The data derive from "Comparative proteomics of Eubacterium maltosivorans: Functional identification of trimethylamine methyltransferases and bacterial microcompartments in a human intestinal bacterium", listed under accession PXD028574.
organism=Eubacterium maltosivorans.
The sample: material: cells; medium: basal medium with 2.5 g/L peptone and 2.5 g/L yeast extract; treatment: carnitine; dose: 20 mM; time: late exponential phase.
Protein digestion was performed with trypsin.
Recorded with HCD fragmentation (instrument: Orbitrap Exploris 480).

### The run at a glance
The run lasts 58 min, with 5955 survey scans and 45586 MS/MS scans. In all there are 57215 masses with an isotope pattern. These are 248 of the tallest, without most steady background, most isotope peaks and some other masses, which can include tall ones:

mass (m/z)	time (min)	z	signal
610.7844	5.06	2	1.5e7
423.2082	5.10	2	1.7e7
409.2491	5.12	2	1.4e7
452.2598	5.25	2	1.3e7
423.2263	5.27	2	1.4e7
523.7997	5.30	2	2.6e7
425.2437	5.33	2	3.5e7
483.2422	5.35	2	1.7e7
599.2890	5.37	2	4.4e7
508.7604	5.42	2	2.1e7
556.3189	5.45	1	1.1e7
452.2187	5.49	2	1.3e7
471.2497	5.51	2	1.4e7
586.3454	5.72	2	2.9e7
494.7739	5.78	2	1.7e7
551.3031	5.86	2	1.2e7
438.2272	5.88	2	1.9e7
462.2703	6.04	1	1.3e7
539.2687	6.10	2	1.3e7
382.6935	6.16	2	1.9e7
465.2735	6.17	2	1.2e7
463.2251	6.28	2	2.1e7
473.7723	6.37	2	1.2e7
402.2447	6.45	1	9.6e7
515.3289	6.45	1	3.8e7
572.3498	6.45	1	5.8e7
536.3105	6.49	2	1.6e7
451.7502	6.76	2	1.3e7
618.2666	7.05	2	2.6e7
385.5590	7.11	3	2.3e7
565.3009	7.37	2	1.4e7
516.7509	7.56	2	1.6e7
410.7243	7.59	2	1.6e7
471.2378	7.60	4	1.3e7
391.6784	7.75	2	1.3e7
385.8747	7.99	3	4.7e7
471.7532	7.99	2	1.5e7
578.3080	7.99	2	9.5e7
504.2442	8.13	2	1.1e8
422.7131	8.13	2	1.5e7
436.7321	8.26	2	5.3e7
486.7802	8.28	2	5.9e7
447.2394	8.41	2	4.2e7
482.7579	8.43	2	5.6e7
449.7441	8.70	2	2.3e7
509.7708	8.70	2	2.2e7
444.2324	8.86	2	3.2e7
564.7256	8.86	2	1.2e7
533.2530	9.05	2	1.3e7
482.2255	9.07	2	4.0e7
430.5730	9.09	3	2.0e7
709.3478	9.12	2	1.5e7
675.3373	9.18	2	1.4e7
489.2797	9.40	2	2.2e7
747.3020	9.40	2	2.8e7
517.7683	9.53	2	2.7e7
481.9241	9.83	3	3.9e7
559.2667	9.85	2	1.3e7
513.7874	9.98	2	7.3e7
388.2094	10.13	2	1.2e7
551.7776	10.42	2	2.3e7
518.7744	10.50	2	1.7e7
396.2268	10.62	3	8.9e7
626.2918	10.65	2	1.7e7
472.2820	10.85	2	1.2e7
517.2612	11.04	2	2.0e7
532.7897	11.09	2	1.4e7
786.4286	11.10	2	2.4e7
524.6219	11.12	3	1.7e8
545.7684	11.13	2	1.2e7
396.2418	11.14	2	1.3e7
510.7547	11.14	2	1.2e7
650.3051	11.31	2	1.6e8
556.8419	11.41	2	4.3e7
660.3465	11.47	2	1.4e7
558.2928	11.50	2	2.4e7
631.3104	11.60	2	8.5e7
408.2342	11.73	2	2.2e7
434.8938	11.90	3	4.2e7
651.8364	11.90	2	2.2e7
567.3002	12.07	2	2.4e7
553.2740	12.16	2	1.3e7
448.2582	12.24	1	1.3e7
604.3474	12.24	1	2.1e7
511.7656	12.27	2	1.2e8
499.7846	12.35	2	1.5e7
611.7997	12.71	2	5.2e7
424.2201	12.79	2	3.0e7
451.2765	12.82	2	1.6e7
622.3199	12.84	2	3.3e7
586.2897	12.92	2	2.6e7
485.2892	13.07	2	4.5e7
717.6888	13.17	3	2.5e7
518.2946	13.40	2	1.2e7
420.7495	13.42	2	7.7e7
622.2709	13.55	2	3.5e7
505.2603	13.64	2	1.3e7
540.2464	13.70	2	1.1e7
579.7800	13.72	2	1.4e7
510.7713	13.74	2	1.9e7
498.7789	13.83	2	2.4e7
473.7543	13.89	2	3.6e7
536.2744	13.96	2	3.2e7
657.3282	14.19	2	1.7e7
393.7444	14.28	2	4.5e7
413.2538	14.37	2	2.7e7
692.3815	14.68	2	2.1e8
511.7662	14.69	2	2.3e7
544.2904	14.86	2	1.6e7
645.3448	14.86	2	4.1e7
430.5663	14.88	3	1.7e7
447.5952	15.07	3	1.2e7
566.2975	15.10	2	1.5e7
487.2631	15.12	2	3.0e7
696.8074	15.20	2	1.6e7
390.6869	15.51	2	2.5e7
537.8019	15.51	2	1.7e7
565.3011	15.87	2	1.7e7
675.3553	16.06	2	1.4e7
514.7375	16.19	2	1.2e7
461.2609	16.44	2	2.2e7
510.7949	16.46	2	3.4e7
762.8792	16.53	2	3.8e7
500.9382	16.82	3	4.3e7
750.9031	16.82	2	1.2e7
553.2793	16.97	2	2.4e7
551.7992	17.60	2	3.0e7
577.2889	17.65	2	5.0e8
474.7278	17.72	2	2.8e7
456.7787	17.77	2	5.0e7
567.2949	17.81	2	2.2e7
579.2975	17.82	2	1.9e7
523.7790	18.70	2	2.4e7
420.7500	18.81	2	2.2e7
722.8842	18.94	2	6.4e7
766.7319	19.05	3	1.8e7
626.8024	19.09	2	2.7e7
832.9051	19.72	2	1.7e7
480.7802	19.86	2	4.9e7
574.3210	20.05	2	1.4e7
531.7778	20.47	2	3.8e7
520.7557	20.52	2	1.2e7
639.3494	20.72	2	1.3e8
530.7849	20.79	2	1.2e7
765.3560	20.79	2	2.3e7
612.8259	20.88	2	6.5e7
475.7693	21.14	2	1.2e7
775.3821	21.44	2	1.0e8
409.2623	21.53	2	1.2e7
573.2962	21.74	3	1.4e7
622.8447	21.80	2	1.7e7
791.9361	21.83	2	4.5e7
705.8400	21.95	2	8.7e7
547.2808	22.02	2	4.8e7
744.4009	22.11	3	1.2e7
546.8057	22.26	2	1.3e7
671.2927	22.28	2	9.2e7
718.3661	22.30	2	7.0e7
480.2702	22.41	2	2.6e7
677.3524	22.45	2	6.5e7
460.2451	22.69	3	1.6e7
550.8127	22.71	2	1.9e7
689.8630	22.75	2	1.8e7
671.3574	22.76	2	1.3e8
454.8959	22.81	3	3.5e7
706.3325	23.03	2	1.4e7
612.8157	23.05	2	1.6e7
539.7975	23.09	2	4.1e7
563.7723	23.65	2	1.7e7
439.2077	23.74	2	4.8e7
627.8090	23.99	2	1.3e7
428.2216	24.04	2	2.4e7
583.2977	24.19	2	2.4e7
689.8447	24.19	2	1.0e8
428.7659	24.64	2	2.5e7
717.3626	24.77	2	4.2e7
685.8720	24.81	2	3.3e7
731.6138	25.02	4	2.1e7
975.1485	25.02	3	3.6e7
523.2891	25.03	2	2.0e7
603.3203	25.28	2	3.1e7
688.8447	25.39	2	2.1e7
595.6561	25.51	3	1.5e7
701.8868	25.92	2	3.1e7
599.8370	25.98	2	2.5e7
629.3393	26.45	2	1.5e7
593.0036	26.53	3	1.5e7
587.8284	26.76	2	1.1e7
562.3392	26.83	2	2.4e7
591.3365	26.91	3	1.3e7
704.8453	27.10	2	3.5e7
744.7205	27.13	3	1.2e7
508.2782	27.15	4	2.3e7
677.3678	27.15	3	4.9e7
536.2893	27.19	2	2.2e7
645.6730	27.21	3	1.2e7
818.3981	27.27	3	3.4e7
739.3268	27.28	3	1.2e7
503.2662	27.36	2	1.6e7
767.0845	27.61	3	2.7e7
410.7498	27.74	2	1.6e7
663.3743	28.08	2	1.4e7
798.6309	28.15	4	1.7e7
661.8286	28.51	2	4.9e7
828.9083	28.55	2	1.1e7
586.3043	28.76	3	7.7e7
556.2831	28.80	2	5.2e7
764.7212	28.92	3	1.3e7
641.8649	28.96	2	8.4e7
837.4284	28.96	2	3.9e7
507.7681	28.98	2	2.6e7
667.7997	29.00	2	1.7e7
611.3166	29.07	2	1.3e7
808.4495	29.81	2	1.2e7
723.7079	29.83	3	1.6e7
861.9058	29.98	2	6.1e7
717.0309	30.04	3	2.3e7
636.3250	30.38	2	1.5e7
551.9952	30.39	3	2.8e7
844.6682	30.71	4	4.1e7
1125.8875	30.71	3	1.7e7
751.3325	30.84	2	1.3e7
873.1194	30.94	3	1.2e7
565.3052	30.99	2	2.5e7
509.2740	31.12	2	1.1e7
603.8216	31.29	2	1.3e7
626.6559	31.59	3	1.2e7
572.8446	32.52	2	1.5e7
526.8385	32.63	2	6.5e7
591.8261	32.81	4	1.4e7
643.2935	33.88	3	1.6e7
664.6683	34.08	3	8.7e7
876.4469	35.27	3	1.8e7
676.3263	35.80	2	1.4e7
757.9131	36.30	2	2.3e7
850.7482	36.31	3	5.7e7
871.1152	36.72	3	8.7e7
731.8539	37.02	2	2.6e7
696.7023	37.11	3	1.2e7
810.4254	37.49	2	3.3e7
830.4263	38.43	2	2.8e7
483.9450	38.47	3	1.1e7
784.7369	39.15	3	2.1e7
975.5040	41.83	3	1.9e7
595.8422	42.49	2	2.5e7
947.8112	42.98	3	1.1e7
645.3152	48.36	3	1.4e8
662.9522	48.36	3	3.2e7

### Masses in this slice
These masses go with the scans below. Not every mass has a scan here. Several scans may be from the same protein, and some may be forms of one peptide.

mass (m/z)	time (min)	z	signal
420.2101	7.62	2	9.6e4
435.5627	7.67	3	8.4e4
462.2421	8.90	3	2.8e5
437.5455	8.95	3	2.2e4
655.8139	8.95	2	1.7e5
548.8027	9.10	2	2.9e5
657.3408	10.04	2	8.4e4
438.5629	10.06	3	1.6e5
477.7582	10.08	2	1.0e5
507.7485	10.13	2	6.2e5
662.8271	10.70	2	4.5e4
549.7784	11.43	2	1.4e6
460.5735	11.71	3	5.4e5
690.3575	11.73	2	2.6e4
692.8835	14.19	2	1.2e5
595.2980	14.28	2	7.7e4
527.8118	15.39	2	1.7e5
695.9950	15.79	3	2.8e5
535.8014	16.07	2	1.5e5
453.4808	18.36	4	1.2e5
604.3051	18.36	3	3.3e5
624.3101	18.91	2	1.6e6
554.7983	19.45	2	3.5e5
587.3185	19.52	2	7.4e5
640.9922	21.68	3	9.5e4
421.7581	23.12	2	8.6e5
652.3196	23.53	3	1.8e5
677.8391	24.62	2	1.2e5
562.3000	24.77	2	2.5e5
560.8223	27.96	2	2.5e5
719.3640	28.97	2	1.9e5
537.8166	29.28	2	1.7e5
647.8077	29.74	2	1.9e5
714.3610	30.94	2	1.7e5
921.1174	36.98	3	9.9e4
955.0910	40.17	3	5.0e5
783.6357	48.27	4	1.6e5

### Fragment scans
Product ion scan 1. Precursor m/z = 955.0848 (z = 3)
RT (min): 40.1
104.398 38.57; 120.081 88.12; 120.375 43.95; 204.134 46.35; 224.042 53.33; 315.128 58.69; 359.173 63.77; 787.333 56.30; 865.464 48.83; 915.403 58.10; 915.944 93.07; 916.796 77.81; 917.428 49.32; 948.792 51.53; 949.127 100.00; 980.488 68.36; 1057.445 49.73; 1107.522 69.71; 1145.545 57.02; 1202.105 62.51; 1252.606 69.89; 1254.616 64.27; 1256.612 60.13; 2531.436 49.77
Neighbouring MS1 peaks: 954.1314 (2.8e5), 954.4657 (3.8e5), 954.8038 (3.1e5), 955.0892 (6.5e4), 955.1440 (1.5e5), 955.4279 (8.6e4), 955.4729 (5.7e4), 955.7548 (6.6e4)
Rank 1: none found

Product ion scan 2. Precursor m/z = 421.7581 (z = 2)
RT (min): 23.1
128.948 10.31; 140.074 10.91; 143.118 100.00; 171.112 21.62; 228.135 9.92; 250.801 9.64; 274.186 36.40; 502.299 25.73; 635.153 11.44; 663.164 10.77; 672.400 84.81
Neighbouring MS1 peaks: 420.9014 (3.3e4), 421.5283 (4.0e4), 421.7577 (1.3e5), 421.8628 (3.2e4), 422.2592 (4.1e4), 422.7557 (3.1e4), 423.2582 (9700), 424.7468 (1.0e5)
Rank 1: GIGIIDVR
P(correct): 0.98
Peak identities: a2 = 143.118, y6 = 672.400, y2 = 274.186, y4 = 502.299, b2 = 171.112, b3 = 228.135

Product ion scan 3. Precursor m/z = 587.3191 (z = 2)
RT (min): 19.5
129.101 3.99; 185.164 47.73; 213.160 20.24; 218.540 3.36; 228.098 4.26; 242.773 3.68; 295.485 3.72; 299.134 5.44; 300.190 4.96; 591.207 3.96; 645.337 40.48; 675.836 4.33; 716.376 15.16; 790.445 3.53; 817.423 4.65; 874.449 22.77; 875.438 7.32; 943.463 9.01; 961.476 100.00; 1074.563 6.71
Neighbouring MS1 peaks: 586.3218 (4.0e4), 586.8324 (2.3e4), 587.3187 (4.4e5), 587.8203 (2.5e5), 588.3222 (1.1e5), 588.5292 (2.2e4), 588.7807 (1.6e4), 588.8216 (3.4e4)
Rank 1: VLSGTAPEMLR
P(correct): 0.99
Peak identities: y9 = 961.476, a2 = 185.164, y5 = 645.337, y8 = 874.449, b2 = 213.160, y6 = 716.376, y9-H2O = 943.463, y10 = 1074.563, b3 = 300.190, y7 = 817.423

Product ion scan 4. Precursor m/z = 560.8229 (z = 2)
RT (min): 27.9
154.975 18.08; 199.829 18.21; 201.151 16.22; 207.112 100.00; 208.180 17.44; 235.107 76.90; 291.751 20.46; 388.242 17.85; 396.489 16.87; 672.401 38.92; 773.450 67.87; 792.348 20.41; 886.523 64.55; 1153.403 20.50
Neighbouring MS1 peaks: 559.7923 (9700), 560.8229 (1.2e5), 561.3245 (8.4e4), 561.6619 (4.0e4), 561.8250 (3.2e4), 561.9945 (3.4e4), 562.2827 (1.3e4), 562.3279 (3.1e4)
Rank 1: SFLTGINLQK
P(correct): 0.90
Peak identities: a2 = 207.112, b2 = 235.107, y7 = 773.450, y8 = 886.523, y6 = 672.401

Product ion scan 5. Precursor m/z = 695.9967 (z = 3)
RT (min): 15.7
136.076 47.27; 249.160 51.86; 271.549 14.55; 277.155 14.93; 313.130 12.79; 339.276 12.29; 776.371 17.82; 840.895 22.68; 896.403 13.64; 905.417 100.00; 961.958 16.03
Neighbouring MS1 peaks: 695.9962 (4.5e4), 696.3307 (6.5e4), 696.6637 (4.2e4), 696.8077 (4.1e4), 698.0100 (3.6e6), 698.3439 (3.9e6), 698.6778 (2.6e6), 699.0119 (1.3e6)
Rank 1: YIEESIEEKDREENFR
P(correct): 0.90
Peak identities: y14^2 = 905.417, a2 = 249.160, Y immonium = 136.076, y13^2 = 840.895, y12^2 = 776.371, y15^2 = 961.958, b2 = 277.155, y14-H2O^2 = 896.403

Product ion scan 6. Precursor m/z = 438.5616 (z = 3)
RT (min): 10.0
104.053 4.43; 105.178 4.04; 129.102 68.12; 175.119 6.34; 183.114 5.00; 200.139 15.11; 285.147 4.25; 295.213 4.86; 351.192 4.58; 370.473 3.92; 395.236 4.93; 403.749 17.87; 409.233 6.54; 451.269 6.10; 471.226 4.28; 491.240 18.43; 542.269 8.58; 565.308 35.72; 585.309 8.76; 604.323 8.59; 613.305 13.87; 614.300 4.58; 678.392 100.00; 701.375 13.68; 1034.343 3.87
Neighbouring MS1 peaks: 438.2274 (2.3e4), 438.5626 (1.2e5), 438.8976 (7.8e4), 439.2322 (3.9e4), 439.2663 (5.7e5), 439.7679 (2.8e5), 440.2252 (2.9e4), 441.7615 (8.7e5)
Rank 1: ARNEAAPINCVR
P(correct): 0.99
Peak identities: y4 = 491.240, b6 = 613.305, y6 = 701.375, a6 = 585.309, y5 = 604.323, b5 = 542.269, y1 = 175.119, y6^2 = 351.192, b4 = 471.226

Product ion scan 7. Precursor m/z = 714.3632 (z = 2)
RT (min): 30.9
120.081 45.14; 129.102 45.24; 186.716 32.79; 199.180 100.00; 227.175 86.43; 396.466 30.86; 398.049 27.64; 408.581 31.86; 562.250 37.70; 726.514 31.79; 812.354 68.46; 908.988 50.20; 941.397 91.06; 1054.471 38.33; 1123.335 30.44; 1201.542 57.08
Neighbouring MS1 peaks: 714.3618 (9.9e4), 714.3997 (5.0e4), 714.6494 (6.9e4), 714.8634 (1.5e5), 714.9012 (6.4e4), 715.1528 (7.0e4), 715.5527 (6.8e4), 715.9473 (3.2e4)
Rank 1: LLFLESYSGGADR
P(correct): 0.90
Peak identities: a2 = 199.180, y9 = 941.397, b2 = 227.175, y8 = 812.354, y11 = 1201.542, F immonium = 120.081, y10 = 1054.471, y6 = 562.250

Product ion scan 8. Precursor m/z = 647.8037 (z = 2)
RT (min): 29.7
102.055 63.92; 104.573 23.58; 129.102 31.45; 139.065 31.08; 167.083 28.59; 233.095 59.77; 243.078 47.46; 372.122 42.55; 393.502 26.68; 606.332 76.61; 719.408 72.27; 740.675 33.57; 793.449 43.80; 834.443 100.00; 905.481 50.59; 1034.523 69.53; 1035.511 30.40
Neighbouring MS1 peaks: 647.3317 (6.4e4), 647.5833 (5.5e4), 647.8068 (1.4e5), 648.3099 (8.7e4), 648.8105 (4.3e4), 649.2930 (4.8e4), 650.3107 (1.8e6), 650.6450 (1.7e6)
Rank 1: EMEADLNGFLR
P(correct): 0.90
Peak identities: y7 = 834.443, y5 = 606.332, y6 = 719.408, y9 = 1034.523, a1 = 102.055, a2 = 233.095, y8 = 905.481, b2-H2O = 243.078, b3-H2O = 372.122

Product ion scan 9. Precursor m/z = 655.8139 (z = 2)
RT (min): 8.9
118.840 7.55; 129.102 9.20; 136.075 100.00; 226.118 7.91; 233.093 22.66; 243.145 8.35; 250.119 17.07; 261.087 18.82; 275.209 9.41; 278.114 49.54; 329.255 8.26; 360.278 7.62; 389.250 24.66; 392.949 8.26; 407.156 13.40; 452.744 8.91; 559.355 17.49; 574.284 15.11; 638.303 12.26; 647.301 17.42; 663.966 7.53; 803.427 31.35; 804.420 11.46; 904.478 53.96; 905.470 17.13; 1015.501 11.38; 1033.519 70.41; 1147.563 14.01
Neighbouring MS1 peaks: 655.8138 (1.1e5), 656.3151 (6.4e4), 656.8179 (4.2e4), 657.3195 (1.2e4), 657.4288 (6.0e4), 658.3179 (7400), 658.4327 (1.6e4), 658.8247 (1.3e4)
Rank 1: YNETDEAVNKK
P(correct): 0.99
Peak identities: Y immonium = 136.075, y9 = 1033.519, y8 = 904.478, b2 = 278.114, y7 = 803.427, y3 = 389.250, b2-NH3 = 261.087, y5 = 559.355, p-NH3^2 = 647.301, a2 = 250.119, y10^2 = 574.284, y10 = 1147.563, b3 = 407.156, y9-H2O = 1015.501, y2 = 275.209, y1-H2O = 129.102, y8^2 = 452.744, int(NK) = 243.145

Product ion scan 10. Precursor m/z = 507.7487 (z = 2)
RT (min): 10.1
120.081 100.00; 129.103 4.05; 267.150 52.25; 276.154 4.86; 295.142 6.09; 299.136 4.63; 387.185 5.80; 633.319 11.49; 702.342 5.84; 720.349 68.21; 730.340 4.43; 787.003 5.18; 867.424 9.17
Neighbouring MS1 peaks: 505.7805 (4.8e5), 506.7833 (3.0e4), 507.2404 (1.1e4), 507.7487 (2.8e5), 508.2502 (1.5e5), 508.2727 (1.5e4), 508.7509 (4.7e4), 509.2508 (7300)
Rank 1: FFSGTAQEK
P(correct): 0.99
Peak identities: F immonium = 120.081, y7 = 720.349, a2 = 267.150, y6 = 633.319, y8 = 867.424, b2 = 295.142, y7-H2O = 702.342, y3-NH3 = 387.185, y2 = 276.154, y1-H2O = 129.103

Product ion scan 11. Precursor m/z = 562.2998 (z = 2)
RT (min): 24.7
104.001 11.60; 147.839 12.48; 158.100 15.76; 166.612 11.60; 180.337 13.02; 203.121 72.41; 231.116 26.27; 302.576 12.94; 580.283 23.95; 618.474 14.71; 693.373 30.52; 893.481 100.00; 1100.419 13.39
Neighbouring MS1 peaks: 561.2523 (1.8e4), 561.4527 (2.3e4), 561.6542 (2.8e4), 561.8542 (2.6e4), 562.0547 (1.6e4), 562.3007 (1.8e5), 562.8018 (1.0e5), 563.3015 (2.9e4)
Rank 1: MVSLLNQYR
P(correct): 0.90
Peak identities: y7 = 893.481, a2 = 203.121, y5 = 693.373, b2 = 231.116, y4 = 580.283

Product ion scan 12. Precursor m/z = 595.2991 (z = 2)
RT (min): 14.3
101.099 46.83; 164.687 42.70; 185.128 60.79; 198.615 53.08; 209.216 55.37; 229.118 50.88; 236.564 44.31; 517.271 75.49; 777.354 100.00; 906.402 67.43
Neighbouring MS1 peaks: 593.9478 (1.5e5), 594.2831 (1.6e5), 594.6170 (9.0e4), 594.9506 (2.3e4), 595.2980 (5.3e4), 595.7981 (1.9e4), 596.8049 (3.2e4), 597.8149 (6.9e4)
Rank 1: LAVEEMPASSR
P(correct): 0.90
Peak identities: y7 = 777.354, y5 = 517.271, y8 = 906.402, b2 = 185.128, int(VE) = 229.118

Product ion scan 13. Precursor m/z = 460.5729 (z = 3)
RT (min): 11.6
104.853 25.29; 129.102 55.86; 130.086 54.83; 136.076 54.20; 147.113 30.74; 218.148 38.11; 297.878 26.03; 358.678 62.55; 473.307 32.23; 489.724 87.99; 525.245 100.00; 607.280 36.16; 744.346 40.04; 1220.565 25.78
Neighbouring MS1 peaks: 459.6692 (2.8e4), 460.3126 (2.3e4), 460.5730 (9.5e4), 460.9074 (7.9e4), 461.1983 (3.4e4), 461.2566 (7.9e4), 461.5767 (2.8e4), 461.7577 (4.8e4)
Rank 1: SFRTDHYAALAK
P(correct): 0.99
Peak identities: b9^2 = 525.245, b8^2 = 489.724, y1-H2O = 129.102, y1-NH3 = 130.086, Y immonium = 136.076, b6 = 744.346, y2 = 218.148, b5 = 607.280, y5 = 473.307, y1 = 147.113

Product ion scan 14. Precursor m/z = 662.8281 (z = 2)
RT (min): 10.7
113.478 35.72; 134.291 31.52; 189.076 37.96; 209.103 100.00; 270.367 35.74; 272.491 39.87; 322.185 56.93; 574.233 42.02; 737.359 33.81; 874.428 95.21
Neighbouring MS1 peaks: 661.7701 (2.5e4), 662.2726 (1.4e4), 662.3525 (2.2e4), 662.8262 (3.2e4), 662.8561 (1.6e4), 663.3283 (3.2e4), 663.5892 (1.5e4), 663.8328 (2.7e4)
Rank 1: AHLEPEIDSASR
P(correct): 0.90
Peak identities: b2 = 209.103, y8 = 874.428, b3 = 322.185

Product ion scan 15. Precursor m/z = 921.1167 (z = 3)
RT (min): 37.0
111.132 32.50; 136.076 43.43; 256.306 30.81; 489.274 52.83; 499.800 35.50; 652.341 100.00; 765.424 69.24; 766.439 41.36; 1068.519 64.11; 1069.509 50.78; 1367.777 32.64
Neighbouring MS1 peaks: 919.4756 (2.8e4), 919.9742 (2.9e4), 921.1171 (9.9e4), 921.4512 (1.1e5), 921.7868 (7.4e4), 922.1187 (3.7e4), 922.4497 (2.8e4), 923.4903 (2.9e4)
Rank 1: EKVLGTGEYPDDLYLDGMIYGSAVR
P(correct): 0.60
Peak identities: y6 = 652.341, y7 = 765.424, y10 = 1068.519, y5 = 489.274, Y immonium = 136.076

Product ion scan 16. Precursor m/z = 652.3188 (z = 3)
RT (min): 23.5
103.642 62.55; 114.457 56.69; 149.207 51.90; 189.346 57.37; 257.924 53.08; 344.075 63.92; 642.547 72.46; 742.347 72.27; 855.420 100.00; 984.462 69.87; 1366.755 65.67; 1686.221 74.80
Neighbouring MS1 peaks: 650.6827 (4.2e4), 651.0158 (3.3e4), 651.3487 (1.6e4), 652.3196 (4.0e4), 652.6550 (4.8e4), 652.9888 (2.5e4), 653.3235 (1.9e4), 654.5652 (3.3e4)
Rank 1: GSTLIADDVVEVSNHQDR
P(correct): 0.60
Peak identities: y7 = 855.420, y13^2 = 742.347, y8 = 984.462

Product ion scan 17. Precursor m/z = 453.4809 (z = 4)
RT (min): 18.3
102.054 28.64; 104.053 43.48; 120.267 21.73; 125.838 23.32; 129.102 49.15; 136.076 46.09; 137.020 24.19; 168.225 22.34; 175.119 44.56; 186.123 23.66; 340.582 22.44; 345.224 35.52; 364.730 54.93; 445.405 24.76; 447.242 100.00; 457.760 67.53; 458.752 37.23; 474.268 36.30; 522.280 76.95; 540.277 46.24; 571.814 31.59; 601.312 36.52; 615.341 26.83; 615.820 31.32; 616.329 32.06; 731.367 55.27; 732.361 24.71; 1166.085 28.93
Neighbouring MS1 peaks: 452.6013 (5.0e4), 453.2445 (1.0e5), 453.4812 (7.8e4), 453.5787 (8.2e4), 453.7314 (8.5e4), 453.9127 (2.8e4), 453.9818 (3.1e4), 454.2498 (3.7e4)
Rank 1: KTIEEMYGKDAAEAVR
P(correct): 0.90
Peak identities: y7 = 731.367, y10^2 = 540.277, Y immonium = 136.076, y1 = 175.119, M immonium = 104.053, b5 = 601.312, y4 = 474.268, y3 = 345.224, E immonium = 102.054, b6 = 732.361

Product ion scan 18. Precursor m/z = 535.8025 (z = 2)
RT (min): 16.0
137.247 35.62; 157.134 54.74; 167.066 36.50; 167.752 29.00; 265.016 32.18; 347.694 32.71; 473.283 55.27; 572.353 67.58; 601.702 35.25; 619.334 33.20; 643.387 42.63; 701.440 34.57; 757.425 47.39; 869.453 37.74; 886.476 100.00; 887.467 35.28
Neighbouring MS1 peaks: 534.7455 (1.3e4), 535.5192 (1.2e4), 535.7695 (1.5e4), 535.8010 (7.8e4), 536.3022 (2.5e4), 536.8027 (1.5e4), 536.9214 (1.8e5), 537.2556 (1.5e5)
Rank 1: AIENAVGQLR
P(correct): 0.99
Peak identities: y8 = 886.476, y5 = 572.353, y4 = 473.283, a2 = 157.134, y7 = 757.425, y6 = 643.387, y8-NH3 = 869.453

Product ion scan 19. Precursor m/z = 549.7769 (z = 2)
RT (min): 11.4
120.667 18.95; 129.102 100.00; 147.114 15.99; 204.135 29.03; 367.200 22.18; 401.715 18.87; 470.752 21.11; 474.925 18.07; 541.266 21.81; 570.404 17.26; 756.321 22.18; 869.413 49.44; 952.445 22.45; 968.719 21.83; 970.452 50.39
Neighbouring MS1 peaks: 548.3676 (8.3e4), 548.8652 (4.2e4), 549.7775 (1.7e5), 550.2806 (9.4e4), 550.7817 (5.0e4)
Rank 1: KTIEEMYGK
P(correct): 0.99
Peak identities: y1-H2O = 129.102, y8 = 970.452, y7 = 869.413, y2 = 204.135, b8 = 952.445, y3 = 367.200, y6 = 756.321, p-NH3^2 = 541.266, y1 = 147.114

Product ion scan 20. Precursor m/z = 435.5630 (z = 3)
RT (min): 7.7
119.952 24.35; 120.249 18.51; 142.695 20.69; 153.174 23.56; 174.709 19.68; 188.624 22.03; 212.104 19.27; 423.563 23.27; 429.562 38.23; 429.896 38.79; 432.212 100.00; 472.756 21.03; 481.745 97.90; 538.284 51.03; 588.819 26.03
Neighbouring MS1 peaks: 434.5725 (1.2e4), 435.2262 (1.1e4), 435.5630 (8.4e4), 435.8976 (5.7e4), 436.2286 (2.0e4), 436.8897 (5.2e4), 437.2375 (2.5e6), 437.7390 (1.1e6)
Rank 1: QTLVTGEAC(+71.04)RR
P(correct): 0.35
Peak identities: y7^2 = 432.212, y8^2 = 481.745, y9^2 = 538.284, p-H2O^3 iso1 = 429.896, p-H2O^3 = 429.562, y10^2 = 588.819, b2-H2O = 212.104

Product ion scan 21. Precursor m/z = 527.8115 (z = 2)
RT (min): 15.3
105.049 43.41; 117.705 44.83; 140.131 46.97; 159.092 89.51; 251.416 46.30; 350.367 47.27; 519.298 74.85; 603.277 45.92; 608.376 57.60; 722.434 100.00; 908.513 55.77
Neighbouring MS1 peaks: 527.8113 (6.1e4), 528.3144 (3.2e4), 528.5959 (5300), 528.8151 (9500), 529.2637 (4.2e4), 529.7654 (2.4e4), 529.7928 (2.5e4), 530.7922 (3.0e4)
Rank 1: RPIIAGNWK
P(correct): 0.45
Peak identities: b7 = 722.434, W immonium = 159.092, p-NH3^2 = 519.298, b6 = 608.376, b8 = 908.513

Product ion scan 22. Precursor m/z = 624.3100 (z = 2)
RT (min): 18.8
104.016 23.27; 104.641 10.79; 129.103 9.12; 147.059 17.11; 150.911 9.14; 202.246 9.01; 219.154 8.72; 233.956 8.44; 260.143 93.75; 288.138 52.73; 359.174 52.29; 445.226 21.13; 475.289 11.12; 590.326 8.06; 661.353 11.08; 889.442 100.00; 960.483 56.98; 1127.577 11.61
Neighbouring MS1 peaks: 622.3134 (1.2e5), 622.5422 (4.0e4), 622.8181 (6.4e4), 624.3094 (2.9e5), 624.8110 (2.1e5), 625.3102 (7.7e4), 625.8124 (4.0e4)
Rank 1: unknown

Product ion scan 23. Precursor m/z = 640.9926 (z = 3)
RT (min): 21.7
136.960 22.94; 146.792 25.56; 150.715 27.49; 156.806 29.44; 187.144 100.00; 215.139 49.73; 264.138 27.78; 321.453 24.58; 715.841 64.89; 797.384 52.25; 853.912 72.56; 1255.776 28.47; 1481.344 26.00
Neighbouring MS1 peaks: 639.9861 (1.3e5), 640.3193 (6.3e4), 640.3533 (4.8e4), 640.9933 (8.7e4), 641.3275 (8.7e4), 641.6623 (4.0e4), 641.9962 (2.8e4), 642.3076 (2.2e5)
Rank 1: TILYGNGDQEGIDRLEK
P(correct): 0.60
Peak identities: a2 = 187.144, y15^2 = 853.912, y13^2 = 715.841, y14^2 = 797.384, b2 = 215.139

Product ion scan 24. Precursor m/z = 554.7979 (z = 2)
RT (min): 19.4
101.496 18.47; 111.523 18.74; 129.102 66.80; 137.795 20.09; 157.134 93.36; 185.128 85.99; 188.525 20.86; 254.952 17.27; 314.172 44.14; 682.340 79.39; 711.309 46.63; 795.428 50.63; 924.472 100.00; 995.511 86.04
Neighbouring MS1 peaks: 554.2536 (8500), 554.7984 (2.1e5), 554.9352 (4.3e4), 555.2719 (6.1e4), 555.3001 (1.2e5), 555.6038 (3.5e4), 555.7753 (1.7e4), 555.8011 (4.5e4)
Rank 1: LAEIESTAFK
P(correct): 0.90
Peak identities: y8 = 924.472, a2 = 157.134, y9 = 995.511, b2 = 185.128, y6 = 682.340, y1-H2O = 129.102, y7 = 795.428, b3 = 314.172

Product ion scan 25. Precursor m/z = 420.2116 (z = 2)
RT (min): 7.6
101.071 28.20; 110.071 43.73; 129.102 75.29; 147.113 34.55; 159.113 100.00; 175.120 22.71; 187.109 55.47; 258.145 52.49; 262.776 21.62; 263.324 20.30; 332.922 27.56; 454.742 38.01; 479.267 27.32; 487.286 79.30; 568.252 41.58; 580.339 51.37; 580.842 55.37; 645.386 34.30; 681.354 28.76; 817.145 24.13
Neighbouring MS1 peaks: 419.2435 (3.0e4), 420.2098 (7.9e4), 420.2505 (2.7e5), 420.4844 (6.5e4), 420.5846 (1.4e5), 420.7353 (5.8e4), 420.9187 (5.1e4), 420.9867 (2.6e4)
Rank 1: not identified

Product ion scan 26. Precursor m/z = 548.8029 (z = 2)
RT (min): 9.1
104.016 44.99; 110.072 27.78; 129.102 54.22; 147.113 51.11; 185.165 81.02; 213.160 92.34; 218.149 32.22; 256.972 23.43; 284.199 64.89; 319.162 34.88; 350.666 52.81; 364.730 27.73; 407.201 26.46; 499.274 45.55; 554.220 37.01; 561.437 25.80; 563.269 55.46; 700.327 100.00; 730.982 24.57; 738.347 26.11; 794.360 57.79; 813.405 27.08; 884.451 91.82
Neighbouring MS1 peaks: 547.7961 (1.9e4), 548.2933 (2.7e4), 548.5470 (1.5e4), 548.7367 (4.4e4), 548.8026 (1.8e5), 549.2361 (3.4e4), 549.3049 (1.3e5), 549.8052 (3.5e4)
Rank 1: VLAIHTDEAK
P(correct): 0.99
Peak identities: y6 = 700.327, b2 = 213.160, y8 = 884.451, a2 = 185.165, b3 = 284.199, y5 = 563.269, y1-H2O = 129.102, y6^2 = 350.666, y1 = 147.113, y9^2 = 499.274, y2 = 218.149, H immonium = 110.072, y7 = 813.405, y7^2 = 407.201

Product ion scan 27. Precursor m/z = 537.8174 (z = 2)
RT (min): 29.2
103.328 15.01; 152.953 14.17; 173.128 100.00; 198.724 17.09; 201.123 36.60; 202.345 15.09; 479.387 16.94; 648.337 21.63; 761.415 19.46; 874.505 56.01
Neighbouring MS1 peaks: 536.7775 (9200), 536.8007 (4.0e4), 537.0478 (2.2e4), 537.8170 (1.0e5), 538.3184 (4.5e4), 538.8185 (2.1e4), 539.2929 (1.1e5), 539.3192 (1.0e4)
Rank 1: TVLIQEIMK
P(correct): 0.90
Peak identities: a2 = 173.128, y7 = 874.505, b2 = 201.123, y5 = 648.337, y6 = 761.415

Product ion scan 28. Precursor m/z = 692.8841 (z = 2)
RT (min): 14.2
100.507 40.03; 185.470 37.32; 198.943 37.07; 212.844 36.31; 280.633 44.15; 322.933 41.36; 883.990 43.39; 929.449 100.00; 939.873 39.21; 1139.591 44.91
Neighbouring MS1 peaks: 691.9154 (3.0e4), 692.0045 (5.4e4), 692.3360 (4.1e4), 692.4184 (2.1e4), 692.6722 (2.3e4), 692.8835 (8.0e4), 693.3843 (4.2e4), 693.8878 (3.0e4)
Rank 1: EVVRNEAMPIVK
P(correct): 0.60
Peak identities: b8 = 929.449, b10 = 1139.591

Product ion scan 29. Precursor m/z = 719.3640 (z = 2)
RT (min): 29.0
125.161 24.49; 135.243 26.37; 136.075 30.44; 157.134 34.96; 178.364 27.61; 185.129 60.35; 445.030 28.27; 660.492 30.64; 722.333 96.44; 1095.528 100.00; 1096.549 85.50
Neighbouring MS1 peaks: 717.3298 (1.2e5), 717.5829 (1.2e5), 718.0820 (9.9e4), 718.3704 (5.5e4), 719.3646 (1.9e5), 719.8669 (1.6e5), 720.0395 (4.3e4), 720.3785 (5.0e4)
Rank 1: LAGTPYLPDFSEK
P(correct): 0.90
Peak identities: y9 = 1095.528, y6 = 722.333, b2 = 185.129, a2 = 157.134, Y immonium = 136.075

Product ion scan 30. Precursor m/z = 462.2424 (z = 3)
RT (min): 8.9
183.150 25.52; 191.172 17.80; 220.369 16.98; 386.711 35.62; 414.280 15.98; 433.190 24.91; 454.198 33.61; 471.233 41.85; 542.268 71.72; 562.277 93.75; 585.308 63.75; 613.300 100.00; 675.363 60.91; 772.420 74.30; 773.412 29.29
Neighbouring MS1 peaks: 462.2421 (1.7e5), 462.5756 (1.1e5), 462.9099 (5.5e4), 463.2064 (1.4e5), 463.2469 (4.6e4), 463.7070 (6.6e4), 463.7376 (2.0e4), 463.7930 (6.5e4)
Rank 1: ARNEAAPINC(+71.04)VR
P(correct): 0.35
Peak identities: b6 = 613.300, y4 = 562.277, y6 = 772.420, b5 = 542.268, a6 = 585.308, y5 = 675.363, b4 = 471.233, y6^2 = 386.711, b4-NH3 = 454.198

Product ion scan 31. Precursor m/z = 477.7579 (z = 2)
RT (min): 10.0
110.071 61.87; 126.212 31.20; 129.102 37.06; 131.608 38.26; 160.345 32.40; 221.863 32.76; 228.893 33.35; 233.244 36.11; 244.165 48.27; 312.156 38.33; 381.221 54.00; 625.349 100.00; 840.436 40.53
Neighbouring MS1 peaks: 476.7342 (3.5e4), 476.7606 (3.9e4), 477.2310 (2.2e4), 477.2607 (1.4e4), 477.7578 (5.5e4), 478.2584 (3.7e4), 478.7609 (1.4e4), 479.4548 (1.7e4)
Rank 1: ESIMIHPK
P(correct): 0.90
Peak identities: y5 = 625.349, H immonium = 110.071, y3 = 381.221, y2 = 244.165, b3-H2O = 312.156, y1-H2O = 129.102

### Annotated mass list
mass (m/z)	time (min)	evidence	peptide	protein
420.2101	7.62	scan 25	not assigned	-
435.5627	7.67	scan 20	QTLVTGEAC(+71.04)RR (only a guess)	xdh, if the peptide is right
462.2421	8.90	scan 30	ARNEAAPINC(+71.04)VR (only a guess)	Lactate utilization protein (A0A4P9CAM1), if the peptide is right
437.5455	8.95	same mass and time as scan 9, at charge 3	YNETDEAVNKK	tpiA
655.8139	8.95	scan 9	YNETDEAVNKK	tpiA
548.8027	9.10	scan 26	VLAIHTDEAK	xdh
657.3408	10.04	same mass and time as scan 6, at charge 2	ARNEAAPINCVR	Lactate utilization protein (A0A4P9CAM1)
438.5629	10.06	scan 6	ARNEAAPINCVR	Lactate utilization protein (A0A4P9CAM1)
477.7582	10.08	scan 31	ESIMIHPK	xdh
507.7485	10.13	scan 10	FFSGTAQEK	LD-carboxypeptidase (A0A4P9C9D2)
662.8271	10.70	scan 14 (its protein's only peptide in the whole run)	AHLEPEIDSASR	Class I SAM-dependent methyltransferase (A0A4P9C3S0) (rests on one peptide)
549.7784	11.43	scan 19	KTIEEMYGK	tpiA
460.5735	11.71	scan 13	SFRTDHYAALAK	Lactate utilization protein (A0A4P9CAM1)
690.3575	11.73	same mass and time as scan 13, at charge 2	SFRTDHYAALAK	Lactate utilization protein (A0A4P9CAM1)
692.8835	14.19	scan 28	EVVRNEAMPIVK (uncertain)	LD-carboxypeptidase (A0A4P9C9D2), if the peptide is right
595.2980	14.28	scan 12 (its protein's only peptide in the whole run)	LAVEEMPASSR	ABC transporter ATP-binding protein (A0A4P9C832) (rests on one peptide)
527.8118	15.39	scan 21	RPIIAGNWK (only a guess)	tpiA, if the peptide is right
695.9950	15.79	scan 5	YIEESIEEKDREENFR	atpD
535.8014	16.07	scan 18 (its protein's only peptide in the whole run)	AIENAVGQLR	cysteine desulfurase (A0A4P9C5W5) (rests on one peptide)
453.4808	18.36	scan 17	KTIEEMYGKDAAEAVR	tpiA
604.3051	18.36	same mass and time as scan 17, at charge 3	KTIEEMYGKDAAEAVR	tpiA
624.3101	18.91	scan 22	not assigned	-
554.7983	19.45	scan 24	LAEIESTAFK	atpD
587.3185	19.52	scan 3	VLSGTAPEMLR	hprK
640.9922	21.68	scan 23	TILYGNGDQEGIDRLEK (uncertain)	ygeW, if the peptide is right
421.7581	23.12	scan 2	GIGIIDVR	hprK
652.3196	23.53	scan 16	GSTLIADDVVEVSNHQDR (uncertain)	hprK, if the peptide is right
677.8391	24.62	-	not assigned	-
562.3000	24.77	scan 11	MVSLLNQYR	LD-carboxypeptidase (A0A4P9C9D2)
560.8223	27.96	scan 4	SFLTGINLQK	PTS galactitol transporter subunit IIB (A0A4P9C9J0)
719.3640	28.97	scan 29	LAGTPYLPDFSEK	LD-carboxypeptidase (A0A4P9C9D2)
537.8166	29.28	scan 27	TVLIQEIMK	atpD
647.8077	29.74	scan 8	EMEADLNGFLR	Bh protein (A0A4P9C8B5)
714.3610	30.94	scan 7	LLFLESYSGGADR	LD-carboxypeptidase (A0A4P9C9D2)
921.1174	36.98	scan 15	EKVLGTGEYPDDLYLDGMIYGSAVR (uncertain)	xdh, if the peptide is right
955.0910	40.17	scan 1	not assigned	-
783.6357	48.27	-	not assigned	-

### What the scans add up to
- Scans 2 and 3: 2 peptides of HPr kinase/phosphorylase (hprK, A0A4V1GMG9). These scans cover residues 192-202 and 209-216 of its 331 residues. Scan 16 may belong here too.
- Scans 5, 24 and 27: 3 peptides of V-type ATP synthase subunit D (atpD, A0A4P9C7C2). These scans cover residues 34-42, 145-154 and 183-198 of its 208 residues.
- Scans 6 and 13: 2 peptides of Lactate utilization protein (CPZ25_015360, A0A4P9CAM1). These scans cover residues 2-13 and 151-162 of its 211 residues. Scan 30 may belong here too.
- Scans 7, 10, 11 and 29: 4 peptides of LD-carboxypeptidase (CPZ25_012765, A0A4P9C9D2). These scans cover residues 52-60 and 184-218 of its 287 residues. Scan 28 may belong here too.
- Scans 9, 17 and 19: 3 peptides of Triosephosphate isomerase (tpiA, A0A4P9CB37). These scans cover residues 102-112 and 190-205 of its 246 residues. Scan 21 may belong here too.
- Scans 26 and 31: 2 peptides of Selenium-dependent xanthine dehydrogenase (xdh, A0A2A5TA03). These scans cover residues 206-215 and 429-436 of its 856 residues. Scans 15 and 20 may belong here too.